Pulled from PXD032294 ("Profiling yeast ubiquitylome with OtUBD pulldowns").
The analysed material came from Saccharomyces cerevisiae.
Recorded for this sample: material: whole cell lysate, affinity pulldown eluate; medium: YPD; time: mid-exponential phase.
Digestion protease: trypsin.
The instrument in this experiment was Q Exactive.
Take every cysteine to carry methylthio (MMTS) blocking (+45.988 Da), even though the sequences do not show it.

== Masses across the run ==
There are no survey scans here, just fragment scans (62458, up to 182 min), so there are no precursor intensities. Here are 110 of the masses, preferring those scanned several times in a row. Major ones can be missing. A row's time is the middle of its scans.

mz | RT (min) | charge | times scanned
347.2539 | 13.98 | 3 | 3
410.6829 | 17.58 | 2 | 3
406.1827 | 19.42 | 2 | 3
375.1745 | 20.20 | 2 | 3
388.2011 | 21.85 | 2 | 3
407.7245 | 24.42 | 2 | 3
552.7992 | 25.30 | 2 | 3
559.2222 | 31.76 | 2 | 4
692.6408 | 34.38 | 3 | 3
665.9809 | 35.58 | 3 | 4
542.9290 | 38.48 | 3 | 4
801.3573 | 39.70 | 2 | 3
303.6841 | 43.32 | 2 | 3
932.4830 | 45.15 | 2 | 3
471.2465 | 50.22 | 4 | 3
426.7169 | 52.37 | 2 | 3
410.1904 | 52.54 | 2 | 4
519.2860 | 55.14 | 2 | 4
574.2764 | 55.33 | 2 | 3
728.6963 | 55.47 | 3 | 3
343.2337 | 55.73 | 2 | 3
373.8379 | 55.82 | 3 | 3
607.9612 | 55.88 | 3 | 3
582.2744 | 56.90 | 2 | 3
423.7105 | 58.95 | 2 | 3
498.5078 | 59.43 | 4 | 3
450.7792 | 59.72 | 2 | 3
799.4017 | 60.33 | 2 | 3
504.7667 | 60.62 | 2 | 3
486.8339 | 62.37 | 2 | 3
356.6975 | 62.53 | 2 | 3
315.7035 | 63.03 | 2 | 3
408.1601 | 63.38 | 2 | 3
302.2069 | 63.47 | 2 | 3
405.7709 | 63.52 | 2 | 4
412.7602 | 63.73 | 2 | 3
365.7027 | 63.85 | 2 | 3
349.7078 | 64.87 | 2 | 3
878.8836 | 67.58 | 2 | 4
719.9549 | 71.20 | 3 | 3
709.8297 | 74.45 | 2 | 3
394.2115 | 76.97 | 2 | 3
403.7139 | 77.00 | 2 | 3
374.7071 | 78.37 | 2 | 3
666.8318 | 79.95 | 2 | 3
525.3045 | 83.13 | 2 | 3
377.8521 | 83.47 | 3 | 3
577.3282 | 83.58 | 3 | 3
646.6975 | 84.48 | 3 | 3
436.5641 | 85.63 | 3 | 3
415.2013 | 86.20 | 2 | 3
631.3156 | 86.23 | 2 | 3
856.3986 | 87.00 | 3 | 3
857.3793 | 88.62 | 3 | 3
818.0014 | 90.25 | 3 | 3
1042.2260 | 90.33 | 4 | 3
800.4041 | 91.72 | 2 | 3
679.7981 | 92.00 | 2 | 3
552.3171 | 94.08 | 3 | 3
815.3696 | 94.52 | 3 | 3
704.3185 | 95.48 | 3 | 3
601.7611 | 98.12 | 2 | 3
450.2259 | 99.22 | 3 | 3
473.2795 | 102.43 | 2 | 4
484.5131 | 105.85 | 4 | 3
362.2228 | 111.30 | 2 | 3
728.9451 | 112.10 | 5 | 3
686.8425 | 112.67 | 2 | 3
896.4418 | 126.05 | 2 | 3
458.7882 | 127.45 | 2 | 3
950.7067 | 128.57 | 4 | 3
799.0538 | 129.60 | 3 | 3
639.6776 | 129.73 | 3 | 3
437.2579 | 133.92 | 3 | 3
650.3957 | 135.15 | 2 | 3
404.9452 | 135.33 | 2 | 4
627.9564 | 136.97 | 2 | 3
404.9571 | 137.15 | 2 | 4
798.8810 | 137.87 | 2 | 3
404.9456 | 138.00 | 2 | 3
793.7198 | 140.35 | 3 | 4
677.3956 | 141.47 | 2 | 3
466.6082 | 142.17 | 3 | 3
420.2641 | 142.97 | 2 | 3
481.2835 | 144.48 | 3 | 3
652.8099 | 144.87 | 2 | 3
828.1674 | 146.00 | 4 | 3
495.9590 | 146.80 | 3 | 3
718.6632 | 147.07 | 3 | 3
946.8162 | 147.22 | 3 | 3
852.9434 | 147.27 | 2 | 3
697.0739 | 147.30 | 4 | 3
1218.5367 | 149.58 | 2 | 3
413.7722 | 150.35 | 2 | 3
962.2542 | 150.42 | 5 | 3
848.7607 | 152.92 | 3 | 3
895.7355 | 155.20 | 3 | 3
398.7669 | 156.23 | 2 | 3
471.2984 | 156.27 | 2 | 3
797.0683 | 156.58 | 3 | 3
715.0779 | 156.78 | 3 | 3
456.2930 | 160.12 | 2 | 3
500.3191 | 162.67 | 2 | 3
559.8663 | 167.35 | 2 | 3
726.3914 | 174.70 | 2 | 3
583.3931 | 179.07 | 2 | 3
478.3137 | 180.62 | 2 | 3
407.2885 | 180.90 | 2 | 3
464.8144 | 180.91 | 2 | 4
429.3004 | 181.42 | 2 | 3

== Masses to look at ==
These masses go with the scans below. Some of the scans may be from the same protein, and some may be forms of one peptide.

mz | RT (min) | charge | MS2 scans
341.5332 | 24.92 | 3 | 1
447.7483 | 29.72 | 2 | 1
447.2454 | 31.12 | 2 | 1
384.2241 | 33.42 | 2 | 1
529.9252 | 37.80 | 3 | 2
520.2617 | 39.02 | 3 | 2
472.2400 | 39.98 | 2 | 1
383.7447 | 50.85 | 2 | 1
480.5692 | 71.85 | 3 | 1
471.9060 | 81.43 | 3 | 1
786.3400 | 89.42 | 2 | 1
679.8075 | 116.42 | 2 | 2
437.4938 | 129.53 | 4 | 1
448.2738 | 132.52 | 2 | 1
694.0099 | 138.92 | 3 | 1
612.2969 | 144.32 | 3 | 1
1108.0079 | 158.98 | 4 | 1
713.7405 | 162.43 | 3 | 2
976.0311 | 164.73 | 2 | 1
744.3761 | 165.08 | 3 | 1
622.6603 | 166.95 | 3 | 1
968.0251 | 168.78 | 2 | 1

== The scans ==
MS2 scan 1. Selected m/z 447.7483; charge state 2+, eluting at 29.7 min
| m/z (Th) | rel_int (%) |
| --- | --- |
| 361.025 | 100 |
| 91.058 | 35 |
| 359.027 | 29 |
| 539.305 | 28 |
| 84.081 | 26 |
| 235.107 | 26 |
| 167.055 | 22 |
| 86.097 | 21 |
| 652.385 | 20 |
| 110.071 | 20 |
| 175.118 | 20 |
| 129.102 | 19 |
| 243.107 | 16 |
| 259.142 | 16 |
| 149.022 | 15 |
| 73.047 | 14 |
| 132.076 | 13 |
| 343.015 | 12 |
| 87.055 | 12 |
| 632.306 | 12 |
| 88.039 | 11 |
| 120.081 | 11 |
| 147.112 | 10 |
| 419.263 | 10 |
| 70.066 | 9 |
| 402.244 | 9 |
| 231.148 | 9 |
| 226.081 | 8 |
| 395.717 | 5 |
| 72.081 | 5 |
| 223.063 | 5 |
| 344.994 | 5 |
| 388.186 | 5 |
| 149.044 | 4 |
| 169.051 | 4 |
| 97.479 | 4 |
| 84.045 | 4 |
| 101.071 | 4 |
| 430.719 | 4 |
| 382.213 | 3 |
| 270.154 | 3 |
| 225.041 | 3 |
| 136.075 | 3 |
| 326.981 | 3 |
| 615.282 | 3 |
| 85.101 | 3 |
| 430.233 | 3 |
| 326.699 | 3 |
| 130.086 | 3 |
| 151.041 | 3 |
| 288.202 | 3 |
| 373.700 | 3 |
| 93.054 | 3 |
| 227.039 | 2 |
What each peak is: 175.12 = y1 | 288.20 = y2 | 402.24 = y3 | 539.31 = y4 | 270.15 = y4^2+ | 652.39 = y5 | 326.70 = y5^2+ | 243.11 = b2 | 382.21 = y6-NH3^2+ | 226.08 = b2-NH3 | 87.06 = a1 | 84.05 = imm. Q-NH3 | 86.10 = imm. L/I | 101.07 = imm. Q | 110.07 = imm. H
Potential peptides:
- NQLHNLR (confidence 99%)
From: Initiation-specific alpha-1,6-mannosyltransferase (OCH1, P31755)

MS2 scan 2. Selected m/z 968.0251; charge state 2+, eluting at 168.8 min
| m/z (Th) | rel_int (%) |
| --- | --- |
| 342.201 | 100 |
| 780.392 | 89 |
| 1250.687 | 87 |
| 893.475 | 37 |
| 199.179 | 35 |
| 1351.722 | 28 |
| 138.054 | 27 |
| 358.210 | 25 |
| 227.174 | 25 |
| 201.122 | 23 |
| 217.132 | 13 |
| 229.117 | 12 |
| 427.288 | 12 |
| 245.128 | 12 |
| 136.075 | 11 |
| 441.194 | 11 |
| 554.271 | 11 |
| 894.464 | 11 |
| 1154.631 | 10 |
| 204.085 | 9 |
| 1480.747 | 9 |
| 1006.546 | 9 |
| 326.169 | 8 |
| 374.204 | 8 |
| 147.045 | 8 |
What each peak is: 780.39 = y6 | 893.48 = y7 | 1250.69 = y10 | 1351.72 = y11 | 227.17 = b2 | 342.20 = b3 | 199.18 = a2 | 201.12 = int(LD-CO) | 217.13 = int(PF-CO) | 229.12 = int(LD) | 245.13 = int(PF) | 358.21 = int(PFI) | 374.20 = int(LPY) | 136.08 = imm. Y
Potential peptides:
- LLDIETPFILPYLMEK (confidence 90%)
From: Nucleoporin NUP170 (NUP170, P38181)

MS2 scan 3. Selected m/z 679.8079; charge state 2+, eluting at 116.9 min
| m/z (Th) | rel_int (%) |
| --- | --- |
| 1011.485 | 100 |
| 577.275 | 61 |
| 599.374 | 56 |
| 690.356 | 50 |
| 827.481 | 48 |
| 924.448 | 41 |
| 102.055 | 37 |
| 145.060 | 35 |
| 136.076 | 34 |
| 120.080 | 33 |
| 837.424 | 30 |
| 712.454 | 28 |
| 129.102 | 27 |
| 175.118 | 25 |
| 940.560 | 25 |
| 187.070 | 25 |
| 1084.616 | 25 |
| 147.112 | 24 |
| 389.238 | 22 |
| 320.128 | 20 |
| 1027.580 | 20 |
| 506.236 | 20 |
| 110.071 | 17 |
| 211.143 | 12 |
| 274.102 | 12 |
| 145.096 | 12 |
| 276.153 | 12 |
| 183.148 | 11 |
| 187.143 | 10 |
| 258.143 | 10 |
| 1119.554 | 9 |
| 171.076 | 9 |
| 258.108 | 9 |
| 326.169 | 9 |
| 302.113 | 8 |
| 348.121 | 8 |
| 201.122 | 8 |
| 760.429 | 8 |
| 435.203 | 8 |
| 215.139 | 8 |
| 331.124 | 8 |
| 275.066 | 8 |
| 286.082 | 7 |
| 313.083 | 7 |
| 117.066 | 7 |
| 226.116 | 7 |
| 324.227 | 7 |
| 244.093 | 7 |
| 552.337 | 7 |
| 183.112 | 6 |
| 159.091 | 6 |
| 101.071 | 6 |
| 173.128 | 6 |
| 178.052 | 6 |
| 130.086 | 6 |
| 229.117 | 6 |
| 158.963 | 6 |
What each peak is: no assignments
Potential peptides: no reliable match

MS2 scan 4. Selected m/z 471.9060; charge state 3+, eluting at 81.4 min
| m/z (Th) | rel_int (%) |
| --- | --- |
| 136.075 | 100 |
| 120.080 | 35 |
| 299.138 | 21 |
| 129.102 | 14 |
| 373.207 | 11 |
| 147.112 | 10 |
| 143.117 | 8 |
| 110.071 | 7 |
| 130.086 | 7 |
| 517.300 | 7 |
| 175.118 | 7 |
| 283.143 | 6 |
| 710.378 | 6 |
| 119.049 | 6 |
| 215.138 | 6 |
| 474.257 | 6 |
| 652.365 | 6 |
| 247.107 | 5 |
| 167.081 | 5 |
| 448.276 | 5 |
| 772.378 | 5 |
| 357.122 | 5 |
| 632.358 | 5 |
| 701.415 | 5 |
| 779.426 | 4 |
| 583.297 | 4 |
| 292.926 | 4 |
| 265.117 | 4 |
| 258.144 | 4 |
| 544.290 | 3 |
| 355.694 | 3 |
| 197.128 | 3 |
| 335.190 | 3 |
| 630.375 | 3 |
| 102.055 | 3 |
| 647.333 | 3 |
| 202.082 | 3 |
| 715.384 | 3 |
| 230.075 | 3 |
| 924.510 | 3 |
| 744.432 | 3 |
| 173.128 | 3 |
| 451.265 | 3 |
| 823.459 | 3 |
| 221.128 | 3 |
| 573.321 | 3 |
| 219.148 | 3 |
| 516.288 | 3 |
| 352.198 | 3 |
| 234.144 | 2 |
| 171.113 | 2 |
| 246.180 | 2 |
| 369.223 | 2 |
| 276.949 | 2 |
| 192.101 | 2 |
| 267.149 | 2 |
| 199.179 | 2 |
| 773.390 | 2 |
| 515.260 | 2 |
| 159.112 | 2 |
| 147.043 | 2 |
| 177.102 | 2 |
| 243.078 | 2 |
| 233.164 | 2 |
What each peak is: 147.11 = y1 | 373.21 = y3 | 474.26 = y4 | 573.32 = y5 | 710.38 = y6 | 355.69 = y6^2+ | 823.46 = y7 | 924.51 = y8 | 544.29 = y9^2+ | 129.10 = y1-H2O | 130.09 = y1-NH3 | 258.14 = y2-H2O | 299.14 = a2 | 197.13 = int(TL-H2O) | 215.14 = int(TL) | 247.11 = int(YT-H2O) | 265.12 = int(YT) | 352.20 = int(TLH) | 451.27 = int(TLHV) | 515.26 = int(YTLH) | 102.06 = imm. E | 110.07 = imm. H | 136.08 = imm. Y
Potential peptides:
- YYYTLHVTPEK (confidence 99%)
From: S-adenosylmethionine decarboxylase proenzyme (SPE2, P21182)

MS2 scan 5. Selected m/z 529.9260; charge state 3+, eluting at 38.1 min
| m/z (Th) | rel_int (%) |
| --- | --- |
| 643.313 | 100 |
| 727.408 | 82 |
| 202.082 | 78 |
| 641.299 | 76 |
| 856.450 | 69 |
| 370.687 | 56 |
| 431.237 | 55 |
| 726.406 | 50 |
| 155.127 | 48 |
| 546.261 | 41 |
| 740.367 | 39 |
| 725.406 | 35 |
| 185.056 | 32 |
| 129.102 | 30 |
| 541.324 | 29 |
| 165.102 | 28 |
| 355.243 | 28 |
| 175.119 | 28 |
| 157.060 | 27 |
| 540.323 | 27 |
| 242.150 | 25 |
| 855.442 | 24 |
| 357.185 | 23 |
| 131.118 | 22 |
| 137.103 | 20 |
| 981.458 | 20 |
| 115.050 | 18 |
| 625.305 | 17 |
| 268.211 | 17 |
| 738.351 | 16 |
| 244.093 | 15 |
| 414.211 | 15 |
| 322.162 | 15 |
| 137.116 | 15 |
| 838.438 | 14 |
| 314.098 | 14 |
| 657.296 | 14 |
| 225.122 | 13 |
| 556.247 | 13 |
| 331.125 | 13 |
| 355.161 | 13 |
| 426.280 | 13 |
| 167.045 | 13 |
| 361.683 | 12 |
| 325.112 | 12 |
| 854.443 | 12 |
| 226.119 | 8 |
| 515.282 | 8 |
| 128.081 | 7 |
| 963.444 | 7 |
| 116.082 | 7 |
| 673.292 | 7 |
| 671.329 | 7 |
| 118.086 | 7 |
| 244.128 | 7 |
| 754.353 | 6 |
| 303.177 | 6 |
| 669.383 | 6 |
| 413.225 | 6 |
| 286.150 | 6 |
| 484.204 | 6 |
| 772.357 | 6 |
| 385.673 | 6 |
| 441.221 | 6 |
What each peak is: no assignments
Potential peptides: unidentified

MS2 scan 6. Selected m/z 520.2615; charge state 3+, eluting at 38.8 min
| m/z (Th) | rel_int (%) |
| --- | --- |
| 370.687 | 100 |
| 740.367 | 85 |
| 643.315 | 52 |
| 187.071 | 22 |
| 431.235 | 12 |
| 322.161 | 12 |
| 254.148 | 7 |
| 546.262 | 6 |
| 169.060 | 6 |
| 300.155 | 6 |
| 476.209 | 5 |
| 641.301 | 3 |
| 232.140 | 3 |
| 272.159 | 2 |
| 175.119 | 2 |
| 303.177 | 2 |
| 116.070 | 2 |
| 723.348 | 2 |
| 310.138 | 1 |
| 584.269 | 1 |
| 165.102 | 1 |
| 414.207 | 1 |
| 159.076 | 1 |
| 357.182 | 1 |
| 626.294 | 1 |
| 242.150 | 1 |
What each peak is: no assignments
Potential peptides: no reliable match

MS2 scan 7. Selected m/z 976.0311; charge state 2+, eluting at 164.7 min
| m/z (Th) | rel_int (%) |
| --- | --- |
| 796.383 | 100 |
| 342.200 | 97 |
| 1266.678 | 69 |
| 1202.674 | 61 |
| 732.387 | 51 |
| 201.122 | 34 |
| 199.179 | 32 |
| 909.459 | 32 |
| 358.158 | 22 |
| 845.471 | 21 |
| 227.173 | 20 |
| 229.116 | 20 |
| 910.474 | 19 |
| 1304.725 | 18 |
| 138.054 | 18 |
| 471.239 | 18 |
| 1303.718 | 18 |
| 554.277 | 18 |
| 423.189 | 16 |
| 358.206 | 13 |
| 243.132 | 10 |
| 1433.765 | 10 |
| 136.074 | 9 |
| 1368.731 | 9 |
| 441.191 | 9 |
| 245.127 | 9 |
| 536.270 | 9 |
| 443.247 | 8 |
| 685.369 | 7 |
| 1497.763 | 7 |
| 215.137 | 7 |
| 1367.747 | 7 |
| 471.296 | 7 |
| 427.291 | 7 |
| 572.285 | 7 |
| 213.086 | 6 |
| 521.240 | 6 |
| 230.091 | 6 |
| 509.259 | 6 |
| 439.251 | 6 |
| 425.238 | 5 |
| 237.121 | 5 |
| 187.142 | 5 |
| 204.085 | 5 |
Against scan 2, this peptide measures about 16.01 Da heavier. Shared peaks include scan 2's b2 and b3. Shifted by that mass: that scan's y10 to 1266.68.
What each peak is: 423.19 = y3 | 536.27 = y4 | 796.38 = y6 | 909.46 = y7 | 1266.68 = y10 | 227.17 = b2 | 342.20 = b3 | 685.37 = b6 | 732.39 = y6-CH4SO | 845.47 = y7-CH4SO | 1202.67 = y10-CH4SO | 1303.72 = y11-CH4SO | 910.47 = y15-H2O^2+ | 199.18 = a2 | 201.12 = int(LD-CO) | 215.14 = int(IE-CO) | 229.12 = int(LD) | 243.13 = int(IE) | 245.13 = int(PF) | 358.16 = int(DIE) | 471.24 = int(LDIE) | 471.30 = int(PFIL) | 521.24 = int(PYLM[Oxidation]) | 136.07 = imm. Y | 1304.73 = y11-CH4SO iso1
Potential peptides:
- LLDIETPFILPYLM[Oxidation]EK (confidence 99%)
From: Nucleoporin NUP170 (NUP170, P38181)

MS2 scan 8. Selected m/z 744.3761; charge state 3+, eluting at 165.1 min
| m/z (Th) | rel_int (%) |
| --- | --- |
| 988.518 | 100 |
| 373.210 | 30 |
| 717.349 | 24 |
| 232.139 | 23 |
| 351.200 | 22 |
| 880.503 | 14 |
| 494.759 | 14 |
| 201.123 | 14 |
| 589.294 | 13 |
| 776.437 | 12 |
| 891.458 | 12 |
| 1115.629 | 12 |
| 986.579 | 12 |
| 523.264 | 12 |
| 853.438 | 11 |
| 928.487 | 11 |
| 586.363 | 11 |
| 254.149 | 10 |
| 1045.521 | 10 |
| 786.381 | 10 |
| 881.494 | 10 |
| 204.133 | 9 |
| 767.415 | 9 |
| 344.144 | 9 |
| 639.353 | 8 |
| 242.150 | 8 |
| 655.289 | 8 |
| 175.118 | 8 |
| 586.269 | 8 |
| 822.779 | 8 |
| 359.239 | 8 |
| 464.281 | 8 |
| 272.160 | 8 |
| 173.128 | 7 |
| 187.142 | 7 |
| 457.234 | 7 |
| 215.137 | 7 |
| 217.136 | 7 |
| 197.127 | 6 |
What each peak is: 464.28 = y4 | 494.76 = y8^2+ | 1045.52 = y9 | 523.26 = y9^2+ | 988.52 = b9 | 928.49 = y17-H2O^2+ | 201.12 = a2 | 344.14 = int(EDV)
Potential peptides:
- DIEDVVGFIPTGWSHNFGLK (confidence 60%)
From: DNA cross-link repair protein PSO2/SNM1 (PSO2, P30620), if the peptide is right

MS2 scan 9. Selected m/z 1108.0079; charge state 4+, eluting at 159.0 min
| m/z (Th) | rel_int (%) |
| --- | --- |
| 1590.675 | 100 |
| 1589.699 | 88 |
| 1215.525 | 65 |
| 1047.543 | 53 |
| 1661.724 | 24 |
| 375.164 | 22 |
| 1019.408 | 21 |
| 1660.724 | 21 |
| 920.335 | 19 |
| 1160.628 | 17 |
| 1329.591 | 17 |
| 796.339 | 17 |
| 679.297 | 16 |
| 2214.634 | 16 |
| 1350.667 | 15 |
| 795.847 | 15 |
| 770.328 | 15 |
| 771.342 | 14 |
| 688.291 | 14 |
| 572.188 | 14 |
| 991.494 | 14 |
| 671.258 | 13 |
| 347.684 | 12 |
What each peak is: no assignments
Potential peptides: none found

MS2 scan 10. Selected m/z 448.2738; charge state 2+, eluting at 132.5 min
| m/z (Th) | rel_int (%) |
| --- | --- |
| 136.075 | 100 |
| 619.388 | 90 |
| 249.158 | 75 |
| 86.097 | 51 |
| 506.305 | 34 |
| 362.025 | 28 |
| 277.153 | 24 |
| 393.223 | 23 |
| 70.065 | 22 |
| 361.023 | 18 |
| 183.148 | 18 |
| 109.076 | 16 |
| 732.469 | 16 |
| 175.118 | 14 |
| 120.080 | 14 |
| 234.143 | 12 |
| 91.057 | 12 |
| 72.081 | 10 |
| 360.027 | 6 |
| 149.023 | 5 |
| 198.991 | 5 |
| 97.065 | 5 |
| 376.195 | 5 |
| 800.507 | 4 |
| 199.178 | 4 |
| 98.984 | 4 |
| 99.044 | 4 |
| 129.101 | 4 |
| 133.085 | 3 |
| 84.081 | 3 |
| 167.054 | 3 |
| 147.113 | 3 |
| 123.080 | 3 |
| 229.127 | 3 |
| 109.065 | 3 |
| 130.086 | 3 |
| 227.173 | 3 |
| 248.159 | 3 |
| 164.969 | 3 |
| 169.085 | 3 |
What each peak is: 175.12 = y1 | 393.22 = y3 | 506.31 = y4 | 619.39 = y5 | 732.47 = y6 | 277.15 = b2 | 229.13 = y2-NH3 | 376.20 = y3-NH3 | 249.16 = a2 | 199.18 = int(LL-CO) | 227.17 = int(LL) | 86.10 = imm. L/I | 120.08 = imm. F | 136.08 = imm. Y
Potential peptides:
- YLLLFAR (confidence 99%)
From: Initiation-specific alpha-1,6-mannosyltransferase (OCH1, P31755)

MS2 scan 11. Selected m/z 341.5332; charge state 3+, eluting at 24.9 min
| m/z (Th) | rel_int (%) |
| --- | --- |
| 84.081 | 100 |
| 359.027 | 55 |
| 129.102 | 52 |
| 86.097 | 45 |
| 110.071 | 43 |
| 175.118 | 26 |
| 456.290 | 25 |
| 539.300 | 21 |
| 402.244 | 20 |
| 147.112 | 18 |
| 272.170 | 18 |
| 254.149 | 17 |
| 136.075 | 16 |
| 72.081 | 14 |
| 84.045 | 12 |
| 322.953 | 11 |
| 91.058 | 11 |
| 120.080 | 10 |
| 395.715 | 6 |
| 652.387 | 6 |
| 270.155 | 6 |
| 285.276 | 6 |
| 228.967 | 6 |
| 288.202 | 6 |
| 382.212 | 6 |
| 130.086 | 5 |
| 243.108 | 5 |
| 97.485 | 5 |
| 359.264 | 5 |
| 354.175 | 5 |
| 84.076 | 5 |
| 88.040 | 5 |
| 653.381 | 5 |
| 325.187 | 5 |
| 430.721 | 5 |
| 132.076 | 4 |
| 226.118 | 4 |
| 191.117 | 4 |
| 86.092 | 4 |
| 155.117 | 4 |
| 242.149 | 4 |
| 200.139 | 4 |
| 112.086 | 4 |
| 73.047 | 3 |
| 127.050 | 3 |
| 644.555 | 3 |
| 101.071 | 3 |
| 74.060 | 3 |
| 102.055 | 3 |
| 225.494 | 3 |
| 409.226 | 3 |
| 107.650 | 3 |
Compared with scan 1, this peptide measures about 128.10 Da heavier. The peaks in common include scan 1's y1, y2, y3, y4, y4^2+ and y5.
What each peak is: 175.12 = y1 | 288.20 = y2 | 402.24 = y3 | 539.30 = y4 | 270.16 = y4^2+ | 652.39 = y5 | 382.21 = y6-NH3^2+ | 226.12 = b2-NH3 | 354.18 = b3-NH3 | 84.05 = imm. Q-NH3 | 84.08 = imm. K-NH3 | 86.10 = imm. L/I | 101.07 = imm. Q | 110.07 = imm. H | 112.09 = imm. R-NH3
Potential peptides:
- KNQLHNLR (confidence 99%)
From: Initiation-specific alpha-1,6-mannosyltransferase (OCH1, P31755)

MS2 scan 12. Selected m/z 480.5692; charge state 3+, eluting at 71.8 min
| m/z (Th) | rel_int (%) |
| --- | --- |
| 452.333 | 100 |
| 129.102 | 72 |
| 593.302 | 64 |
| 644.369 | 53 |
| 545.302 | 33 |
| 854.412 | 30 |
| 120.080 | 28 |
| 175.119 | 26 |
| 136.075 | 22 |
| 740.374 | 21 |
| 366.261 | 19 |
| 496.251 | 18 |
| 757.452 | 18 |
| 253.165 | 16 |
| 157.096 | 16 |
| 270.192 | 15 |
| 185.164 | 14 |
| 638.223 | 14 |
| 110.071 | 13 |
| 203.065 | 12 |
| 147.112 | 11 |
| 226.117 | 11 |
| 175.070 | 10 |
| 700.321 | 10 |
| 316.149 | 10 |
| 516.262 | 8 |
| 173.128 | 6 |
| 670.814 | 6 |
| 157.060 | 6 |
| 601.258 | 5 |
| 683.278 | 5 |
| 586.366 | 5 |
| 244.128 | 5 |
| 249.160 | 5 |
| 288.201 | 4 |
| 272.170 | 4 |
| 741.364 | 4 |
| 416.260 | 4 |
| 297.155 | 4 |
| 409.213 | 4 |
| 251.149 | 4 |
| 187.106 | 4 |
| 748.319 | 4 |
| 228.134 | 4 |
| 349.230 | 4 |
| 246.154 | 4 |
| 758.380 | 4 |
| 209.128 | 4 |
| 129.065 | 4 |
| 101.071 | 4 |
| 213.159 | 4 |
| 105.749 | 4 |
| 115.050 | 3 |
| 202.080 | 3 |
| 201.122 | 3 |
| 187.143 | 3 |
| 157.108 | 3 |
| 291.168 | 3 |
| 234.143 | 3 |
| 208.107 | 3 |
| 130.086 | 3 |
What each peak is: 175.12 = y1 | 409.21 = y3 | 496.25 = y4 | 593.30 = y5 | 297.16 = y5^2+ | 740.37 = y6 | 854.41 = y7 | 670.81 = y12^2+ | 157.10 = b2 | 228.13 = b3 | 700.32 = b7 | 157.11 = y1-H2O | 129.10 = a2 | 120.08 = imm. F
Potential peptides:
- VGADDKNFPSSFR (confidence 99%)
From: Initiation-specific alpha-1,6-mannosyltransferase (OCH1, P31755)

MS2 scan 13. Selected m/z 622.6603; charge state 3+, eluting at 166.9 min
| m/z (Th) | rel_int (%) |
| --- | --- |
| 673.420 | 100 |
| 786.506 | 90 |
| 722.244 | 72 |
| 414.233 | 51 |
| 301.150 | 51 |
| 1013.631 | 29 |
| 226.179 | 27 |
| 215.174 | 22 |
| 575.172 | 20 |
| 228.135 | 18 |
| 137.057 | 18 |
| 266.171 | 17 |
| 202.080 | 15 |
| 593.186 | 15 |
What each peak is: 673.42 = y6 | 786.51 = y7 | 1013.63 = y9 | 593.19 = b5 | 575.17 = b5-H2O | 722.24 = b6-H2O | 202.08 = int(SN) | 228.14 = int(IN) | 301.15 = int(SNV) | 414.23 = int(LSNV)
Potential peptides:
- EDSM[Oxidation]NFINLLSNVLIK (confidence 90%)
From: Nucleoporin NUP170 (NUP170, P38181)

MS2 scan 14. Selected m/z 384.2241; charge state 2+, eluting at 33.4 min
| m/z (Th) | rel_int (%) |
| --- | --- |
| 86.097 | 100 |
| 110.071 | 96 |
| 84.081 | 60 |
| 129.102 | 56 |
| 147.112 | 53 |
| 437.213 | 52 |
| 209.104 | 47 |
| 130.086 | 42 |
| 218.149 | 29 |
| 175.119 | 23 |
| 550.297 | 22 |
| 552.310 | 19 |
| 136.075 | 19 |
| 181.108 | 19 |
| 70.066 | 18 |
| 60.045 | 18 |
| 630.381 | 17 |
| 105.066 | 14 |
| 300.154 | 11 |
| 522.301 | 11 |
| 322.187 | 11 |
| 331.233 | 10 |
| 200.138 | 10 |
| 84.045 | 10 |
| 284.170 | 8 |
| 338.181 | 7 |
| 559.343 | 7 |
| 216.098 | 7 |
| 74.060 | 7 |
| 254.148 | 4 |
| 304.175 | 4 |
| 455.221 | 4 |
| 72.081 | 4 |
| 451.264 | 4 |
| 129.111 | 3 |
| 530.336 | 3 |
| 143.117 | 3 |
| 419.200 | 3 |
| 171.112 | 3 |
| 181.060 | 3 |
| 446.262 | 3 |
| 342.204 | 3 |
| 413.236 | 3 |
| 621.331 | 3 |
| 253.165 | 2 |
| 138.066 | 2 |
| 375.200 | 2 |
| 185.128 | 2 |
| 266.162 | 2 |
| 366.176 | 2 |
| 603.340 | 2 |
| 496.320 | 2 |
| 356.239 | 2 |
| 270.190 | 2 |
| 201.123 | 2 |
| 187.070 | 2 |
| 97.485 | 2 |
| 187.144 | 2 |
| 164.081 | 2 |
What each peak is: 147.11 = y1 | 218.15 = y2 | 331.23 = y3 | 446.26 = y4 | 559.34 = y5 | 630.38 = y6 | 209.10 = b2 | 322.19 = b3 | 437.21 = b4 | 550.30 = b5 | 621.33 = b6 | 129.10 = y1-H2O | 130.09 = y1-NH3 | 200.14 = y2-H2O | 201.12 = y2-NH3 | 304.18 = b3-H2O | 419.20 = b4-H2O | 181.11 = a2 | 522.30 = a5 | 185.13 = int(AI) | 300.15 = int(AID) | 413.24 = int(AIDI) | 84.08 = imm. K-NH3 | 86.10 = imm. L/I | 110.07 = imm. H
Potential peptides:
- HAIDIAK (confidence 99%)
From: Sphingoid long chain base kinase 4 (LCB4, Q12246)

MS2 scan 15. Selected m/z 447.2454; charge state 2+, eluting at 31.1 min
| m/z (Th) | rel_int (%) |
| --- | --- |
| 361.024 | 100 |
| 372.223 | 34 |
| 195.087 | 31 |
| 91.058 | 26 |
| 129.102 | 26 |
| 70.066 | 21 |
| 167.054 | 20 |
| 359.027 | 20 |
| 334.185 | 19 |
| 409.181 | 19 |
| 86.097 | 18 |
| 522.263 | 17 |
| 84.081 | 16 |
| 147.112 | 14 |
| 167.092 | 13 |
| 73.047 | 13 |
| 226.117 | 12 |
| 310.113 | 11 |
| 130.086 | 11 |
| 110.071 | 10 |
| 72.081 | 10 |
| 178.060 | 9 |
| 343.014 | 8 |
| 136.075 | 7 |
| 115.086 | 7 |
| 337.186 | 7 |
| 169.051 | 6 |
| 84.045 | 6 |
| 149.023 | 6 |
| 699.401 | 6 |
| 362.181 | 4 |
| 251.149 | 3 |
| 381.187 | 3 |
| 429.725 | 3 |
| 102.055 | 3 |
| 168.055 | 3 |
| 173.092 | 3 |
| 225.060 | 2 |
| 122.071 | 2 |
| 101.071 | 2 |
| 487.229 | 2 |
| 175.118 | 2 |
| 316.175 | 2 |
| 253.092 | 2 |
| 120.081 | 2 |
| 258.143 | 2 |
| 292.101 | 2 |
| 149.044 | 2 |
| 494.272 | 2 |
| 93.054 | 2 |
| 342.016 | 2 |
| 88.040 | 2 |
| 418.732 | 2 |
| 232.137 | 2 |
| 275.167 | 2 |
What each peak is: 147.11 = y1 | 275.17 = y2 | 372.22 = y3 | 699.40 = y6 | 418.73 = y7^2+ | 195.09 = b2 | 310.11 = b3 | 409.18 = b4 | 522.26 = b5 | 129.10 = y1-H2O | 130.09 = y1-NH3 | 258.14 = y2-NH3 | 292.10 = b3-H2O | 167.09 = a2 | 381.19 = a4 | 494.27 = a5 | 70.07 = imm. P | 72.08 = imm. V | 84.05 = imm. Q-NH3 | 84.08 = imm. K-NH3 | 86.10 = imm. L/I | 88.04 = imm. D | 101.07 = imm. Q | 110.07 = imm. H
Potential peptides:
- GHDVIPQK (confidence 99%)
From: Sphingoid long chain base kinase 4 (LCB4, Q12246)

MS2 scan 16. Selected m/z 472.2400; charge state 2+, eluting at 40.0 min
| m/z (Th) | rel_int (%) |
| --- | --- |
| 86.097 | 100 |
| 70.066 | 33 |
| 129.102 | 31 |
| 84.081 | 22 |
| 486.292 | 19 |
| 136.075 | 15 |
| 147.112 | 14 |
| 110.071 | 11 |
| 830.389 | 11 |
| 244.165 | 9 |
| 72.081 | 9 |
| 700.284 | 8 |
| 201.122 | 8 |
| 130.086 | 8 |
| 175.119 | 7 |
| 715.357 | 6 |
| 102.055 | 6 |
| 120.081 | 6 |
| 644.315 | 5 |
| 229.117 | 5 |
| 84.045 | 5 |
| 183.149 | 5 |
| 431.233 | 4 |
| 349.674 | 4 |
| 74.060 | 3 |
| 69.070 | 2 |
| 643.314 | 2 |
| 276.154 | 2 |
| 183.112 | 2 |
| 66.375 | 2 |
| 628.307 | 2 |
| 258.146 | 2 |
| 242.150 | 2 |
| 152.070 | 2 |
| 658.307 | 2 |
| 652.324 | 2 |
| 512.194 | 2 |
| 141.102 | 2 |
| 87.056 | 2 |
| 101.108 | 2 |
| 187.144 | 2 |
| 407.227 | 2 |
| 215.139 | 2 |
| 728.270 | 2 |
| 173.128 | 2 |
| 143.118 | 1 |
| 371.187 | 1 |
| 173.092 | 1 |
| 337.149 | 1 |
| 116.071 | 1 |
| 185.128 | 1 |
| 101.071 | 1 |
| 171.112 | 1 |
What each peak is: 147.11 = y1 | 276.15 = y2 | 486.29 = y4 | 715.36 = y6 | 830.39 = y7 | 229.12 = b2 | 129.10 = y1-H2O | 130.09 = y1-NH3 | 258.15 = y2-H2O | 349.67 = y6-NH3^2+ | 201.12 = a2 | 70.07 = imm. P | 84.05 = imm. E-H2O | 84.08 = imm. K-NH3 | 86.10 = imm. L/I | 87.06 = imm. N | 101.11 = imm. K | 102.06 = imm. E
Potential peptides:
- IDNDPIEK (confidence 98%)
From: Nucleoporin NUP170 (NUP170, P38181)

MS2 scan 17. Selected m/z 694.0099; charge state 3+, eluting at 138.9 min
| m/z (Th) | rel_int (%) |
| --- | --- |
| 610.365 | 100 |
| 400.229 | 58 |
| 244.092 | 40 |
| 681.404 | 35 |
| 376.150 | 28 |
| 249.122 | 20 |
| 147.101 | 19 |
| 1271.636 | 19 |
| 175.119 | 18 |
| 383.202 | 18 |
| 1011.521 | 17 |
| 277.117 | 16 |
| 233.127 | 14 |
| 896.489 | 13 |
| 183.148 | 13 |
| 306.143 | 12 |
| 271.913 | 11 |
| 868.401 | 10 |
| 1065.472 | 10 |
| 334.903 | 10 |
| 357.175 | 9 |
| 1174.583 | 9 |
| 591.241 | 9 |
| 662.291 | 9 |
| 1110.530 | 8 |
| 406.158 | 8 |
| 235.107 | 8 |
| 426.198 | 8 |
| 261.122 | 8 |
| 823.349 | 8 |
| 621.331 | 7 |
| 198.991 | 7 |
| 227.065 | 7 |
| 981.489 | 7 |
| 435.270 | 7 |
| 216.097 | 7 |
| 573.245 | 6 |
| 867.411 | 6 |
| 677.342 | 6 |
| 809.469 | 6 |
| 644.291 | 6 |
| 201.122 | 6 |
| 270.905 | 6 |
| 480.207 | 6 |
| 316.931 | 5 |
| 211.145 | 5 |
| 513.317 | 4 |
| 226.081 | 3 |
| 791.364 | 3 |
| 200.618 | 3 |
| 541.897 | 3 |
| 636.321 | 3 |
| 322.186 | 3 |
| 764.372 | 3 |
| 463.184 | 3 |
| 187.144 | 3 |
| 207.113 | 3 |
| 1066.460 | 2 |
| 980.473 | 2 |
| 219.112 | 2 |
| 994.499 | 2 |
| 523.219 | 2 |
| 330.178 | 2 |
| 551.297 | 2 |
What each peak is: 175.12 = y1 | 400.23 = y3 | 200.62 = y3^2+ | 513.32 = y4 | 610.37 = y5 | 681.40 = y6 | 809.47 = y7 | 896.49 = y8 | 1011.52 = y9 | 1174.58 = y10 | 1271.64 = y11 | 636.32 = y11^2+ | 244.09 = b2 | 357.18 = b3 | 383.20 = y3-NH3 | 994.50 = y9-NH3 | 226.08 = b2-H2O | 227.07 = b2-NH3 | 426.20 = b4-H2O | 791.36 = b7-H2O | 216.10 = a2 | 183.15 = int(PI-CO) | 201.12 = int(LS) | 207.11 = int(SF-CO) | 211.15 = int(PI) | 219.11 = int(FA) | 233.13 = int(PY-CO) | 235.11 = int(SF) | 261.12 = int(PY) | 306.14 = int(SFA) | 376.15 = int(PYD) | 463.18 = int(PYDS) | 523.22 = int(FPYD) | 591.24 = int(PYDSQ)
Potential peptides:
- DQLSFAFPYDSQAPIPQR (confidence 99%)
From: Initiation-specific alpha-1,6-mannosyltransferase (OCH1, P31755)

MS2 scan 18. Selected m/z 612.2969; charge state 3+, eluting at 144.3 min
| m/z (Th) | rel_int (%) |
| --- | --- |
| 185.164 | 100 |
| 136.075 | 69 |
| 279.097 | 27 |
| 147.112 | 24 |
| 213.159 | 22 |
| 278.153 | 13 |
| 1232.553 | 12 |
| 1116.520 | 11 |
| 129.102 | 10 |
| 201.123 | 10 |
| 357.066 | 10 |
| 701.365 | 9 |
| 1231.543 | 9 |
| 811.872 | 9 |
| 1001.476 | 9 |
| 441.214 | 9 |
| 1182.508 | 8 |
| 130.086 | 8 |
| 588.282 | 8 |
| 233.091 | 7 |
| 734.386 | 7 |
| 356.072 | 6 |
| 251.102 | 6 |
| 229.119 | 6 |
What each peak is: 147.11 = y1 | 278.15 = y2 | 441.21 = y3 | 588.28 = y4 | 701.37 = y5 | 1001.48 = y7 | 1116.52 = y8 | 1231.54 = y9 | 811.87 = y12^2+ | 213.16 = b2 | 129.10 = y1-H2O | 130.09 = y1-NH3 | 185.16 = a2 | 201.12 = int(DL-CO) | 229.12 = int(DL) | 251.10 = int(YD-CO) | 279.10 = int(YD) | 136.08 = imm. Y | 1232.55 = y9 iso1
Potential peptides:
- IVYDLDDYHLFYMK (confidence 99%)
From: S-adenosylmethionine decarboxylase proenzyme (SPE2, P21182)

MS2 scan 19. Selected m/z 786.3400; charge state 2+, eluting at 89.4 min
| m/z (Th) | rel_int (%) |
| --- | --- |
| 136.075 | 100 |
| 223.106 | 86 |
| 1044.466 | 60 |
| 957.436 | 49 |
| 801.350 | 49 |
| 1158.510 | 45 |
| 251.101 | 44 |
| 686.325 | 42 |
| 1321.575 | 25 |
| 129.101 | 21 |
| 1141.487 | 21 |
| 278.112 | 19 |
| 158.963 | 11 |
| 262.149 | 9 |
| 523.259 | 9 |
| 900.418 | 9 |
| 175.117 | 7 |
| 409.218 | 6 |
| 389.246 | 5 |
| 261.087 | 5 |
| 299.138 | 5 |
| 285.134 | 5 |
What each peak is: 175.12 = y1 | 262.15 = y2 | 409.22 = y3 | 523.26 = y4 | 686.33 = y5 | 801.35 = y6 | 900.42 = y7 | 957.44 = y8 | 1044.47 = y9 | 1158.51 = y10 | 1321.58 = y11 | 251.10 = b2 | 1141.49 = y10-NH3 | 223.11 = a2 | 278.11 = int(YN) | 136.08 = imm. Y
Potential peptides:
- SYYNSGVDYNFSR (confidence 99%)
From: Nucleoporin NUP170 (NUP170, P38181)

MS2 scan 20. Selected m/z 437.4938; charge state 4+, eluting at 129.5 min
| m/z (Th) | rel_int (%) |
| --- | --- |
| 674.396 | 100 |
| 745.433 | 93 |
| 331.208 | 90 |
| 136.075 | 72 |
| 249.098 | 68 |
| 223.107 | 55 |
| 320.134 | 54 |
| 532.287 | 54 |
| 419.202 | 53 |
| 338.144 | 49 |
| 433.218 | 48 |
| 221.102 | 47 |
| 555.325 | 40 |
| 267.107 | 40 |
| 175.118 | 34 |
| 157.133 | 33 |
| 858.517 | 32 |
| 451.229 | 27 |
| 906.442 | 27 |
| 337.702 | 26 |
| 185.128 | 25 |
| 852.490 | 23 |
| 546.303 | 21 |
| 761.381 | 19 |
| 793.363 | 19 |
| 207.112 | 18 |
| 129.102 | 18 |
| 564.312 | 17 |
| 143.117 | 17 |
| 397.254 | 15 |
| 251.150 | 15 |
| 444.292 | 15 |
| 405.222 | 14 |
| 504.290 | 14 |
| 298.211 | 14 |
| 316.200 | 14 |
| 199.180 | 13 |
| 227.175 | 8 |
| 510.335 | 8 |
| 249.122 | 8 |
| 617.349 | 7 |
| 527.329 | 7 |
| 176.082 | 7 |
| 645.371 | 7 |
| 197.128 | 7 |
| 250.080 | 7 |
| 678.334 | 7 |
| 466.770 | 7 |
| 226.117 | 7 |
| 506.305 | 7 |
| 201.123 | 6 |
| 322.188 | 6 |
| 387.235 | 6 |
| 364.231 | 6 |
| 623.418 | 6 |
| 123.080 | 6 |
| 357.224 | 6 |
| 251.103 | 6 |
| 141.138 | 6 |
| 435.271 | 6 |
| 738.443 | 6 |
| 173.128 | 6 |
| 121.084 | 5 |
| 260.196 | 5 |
What each peak is: 260.20 = y2 | 397.25 = y3 | 510.34 = y4 | 623.42 = y5 | 738.44 = y6 | 852.49 = y7 | 419.20 = b3 | 532.29 = b4 | 645.37 = b5 | 129.10 = y1-H2O | 504.29 = a4 | 136.08 = imm. Y
Potential peptides:
- FRDIISYNDIIHLK (confidence 99%)
From: Nucleoporin NUP170 (NUP170, P38181)

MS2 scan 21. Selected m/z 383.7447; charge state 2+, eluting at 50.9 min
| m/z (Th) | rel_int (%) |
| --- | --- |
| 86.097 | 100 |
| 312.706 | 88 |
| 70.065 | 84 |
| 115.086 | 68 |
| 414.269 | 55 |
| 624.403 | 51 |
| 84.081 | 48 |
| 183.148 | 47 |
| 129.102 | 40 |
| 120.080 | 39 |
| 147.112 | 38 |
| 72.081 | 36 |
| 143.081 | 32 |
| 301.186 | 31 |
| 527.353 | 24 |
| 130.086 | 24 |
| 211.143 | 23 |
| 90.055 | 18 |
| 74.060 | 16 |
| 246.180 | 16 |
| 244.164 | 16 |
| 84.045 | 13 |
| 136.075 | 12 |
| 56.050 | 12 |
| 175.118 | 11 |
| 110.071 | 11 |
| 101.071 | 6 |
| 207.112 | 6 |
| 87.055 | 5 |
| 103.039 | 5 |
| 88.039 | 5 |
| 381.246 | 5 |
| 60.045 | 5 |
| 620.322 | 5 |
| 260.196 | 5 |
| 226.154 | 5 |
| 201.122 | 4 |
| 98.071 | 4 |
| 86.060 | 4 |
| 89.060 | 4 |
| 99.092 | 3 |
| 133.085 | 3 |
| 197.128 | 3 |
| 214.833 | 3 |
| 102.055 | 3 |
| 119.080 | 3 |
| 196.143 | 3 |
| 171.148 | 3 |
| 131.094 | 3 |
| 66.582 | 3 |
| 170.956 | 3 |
What each peak is: 147.11 = y1 | 244.16 = y2 | 301.19 = y3 | 414.27 = y4 | 527.35 = y5 | 624.40 = y6 | 312.71 = y6^2+ | 143.08 = b2 | 129.10 = y1-H2O | 130.09 = y1-NH3 | 226.15 = y2-H2O | 115.09 = a2 | 183.15 = int(PI-CO) | 211.14 = int(PI) | 381.25 = int(PILG) | 70.07 = imm. P | 84.08 = imm. K-NH3 | 86.10 = imm. L/I
Potential peptides:
- AAPILGPK (confidence 99%)
From: Nucleoporin NUP170 (NUP170, P38181)

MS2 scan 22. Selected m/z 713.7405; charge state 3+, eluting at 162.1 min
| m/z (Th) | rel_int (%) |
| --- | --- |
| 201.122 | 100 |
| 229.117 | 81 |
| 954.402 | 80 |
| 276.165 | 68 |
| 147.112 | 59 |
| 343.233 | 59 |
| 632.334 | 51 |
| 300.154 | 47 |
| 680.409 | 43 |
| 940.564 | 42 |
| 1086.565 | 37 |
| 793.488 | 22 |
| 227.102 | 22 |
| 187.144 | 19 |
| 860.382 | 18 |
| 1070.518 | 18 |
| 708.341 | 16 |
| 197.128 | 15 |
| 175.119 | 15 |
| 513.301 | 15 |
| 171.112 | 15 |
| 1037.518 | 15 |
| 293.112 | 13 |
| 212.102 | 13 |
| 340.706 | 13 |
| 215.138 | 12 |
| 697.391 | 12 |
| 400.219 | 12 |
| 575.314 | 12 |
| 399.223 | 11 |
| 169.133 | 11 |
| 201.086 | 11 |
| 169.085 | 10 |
What each peak is: no assignments
Potential peptides: unidentified

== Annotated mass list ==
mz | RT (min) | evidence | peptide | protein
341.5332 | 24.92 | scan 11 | KNQLHNLR | OCH1
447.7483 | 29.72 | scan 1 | NQLHNLR | OCH1
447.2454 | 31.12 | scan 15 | GHDVIPQK | LCB4
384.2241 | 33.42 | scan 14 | HAIDIAK | LCB4
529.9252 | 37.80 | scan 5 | unlabelled | -
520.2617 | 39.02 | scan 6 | unlabelled | -
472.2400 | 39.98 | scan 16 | IDNDPIEK | NUP170
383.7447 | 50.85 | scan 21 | AAPILGPK | NUP170
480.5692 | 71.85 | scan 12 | VGADDKNFPSSFR | OCH1
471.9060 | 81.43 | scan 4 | YYYTLHVTPEK | SPE2
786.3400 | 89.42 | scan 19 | SYYNSGVDYNFSR | NUP170
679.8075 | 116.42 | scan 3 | unlabelled | -
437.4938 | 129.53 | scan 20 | FRDIISYNDIIHLK | NUP170
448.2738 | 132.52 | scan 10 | YLLLFAR | OCH1
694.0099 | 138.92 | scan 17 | DQLSFAFPYDSQAPIPQR | OCH1
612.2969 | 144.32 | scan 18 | IVYDLDDYHLFYMK | SPE2
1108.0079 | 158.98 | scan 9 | unlabelled | -
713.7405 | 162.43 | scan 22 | unlabelled | -
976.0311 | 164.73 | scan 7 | LLDIETPFILPYLM[Oxidation]EK | NUP170
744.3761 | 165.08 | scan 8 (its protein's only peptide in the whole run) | DIEDVVGFIPTGWSHNFGLK (uncertain) | PSO2, if the peptide is right (rests on one peptide)
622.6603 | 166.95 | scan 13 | EDSM[Oxidation]NFINLLSNVLIK | NUP170
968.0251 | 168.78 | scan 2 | LLDIETPFILPYLMEK | NUP170

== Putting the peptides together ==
- Scans 1, 10, 11, 12 and 17: 5 peptides of Initiation-specific alpha-1,6-mannosyltransferase (OCH1, P31755). These scans cover residues 74-99, 106-118 and 175-181 of its 480 residues.
- Scans 2, 7, 13, 16, 19, 20 and 21: 6 peptides of Nucleoporin NUP170 (NUP170, P38181). These scans cover residues 125-137, 409-416, 1174-1189, 1358-1373, 1462-1475 and 1479-1486 of its 1502 residues.
- Scans 4 and 18: 2 peptides of S-adenosylmethionine decarboxylase proenzyme (SPE2, P21182). These scans cover residues 296-306 and 378-391 of its 396 residues.
- Scans 14 and 15: 2 peptides of Sphingoid long chain base kinase 4 (LCB4, Q12246). These scans cover residues 179-186 and 271-277 of its 624 residues.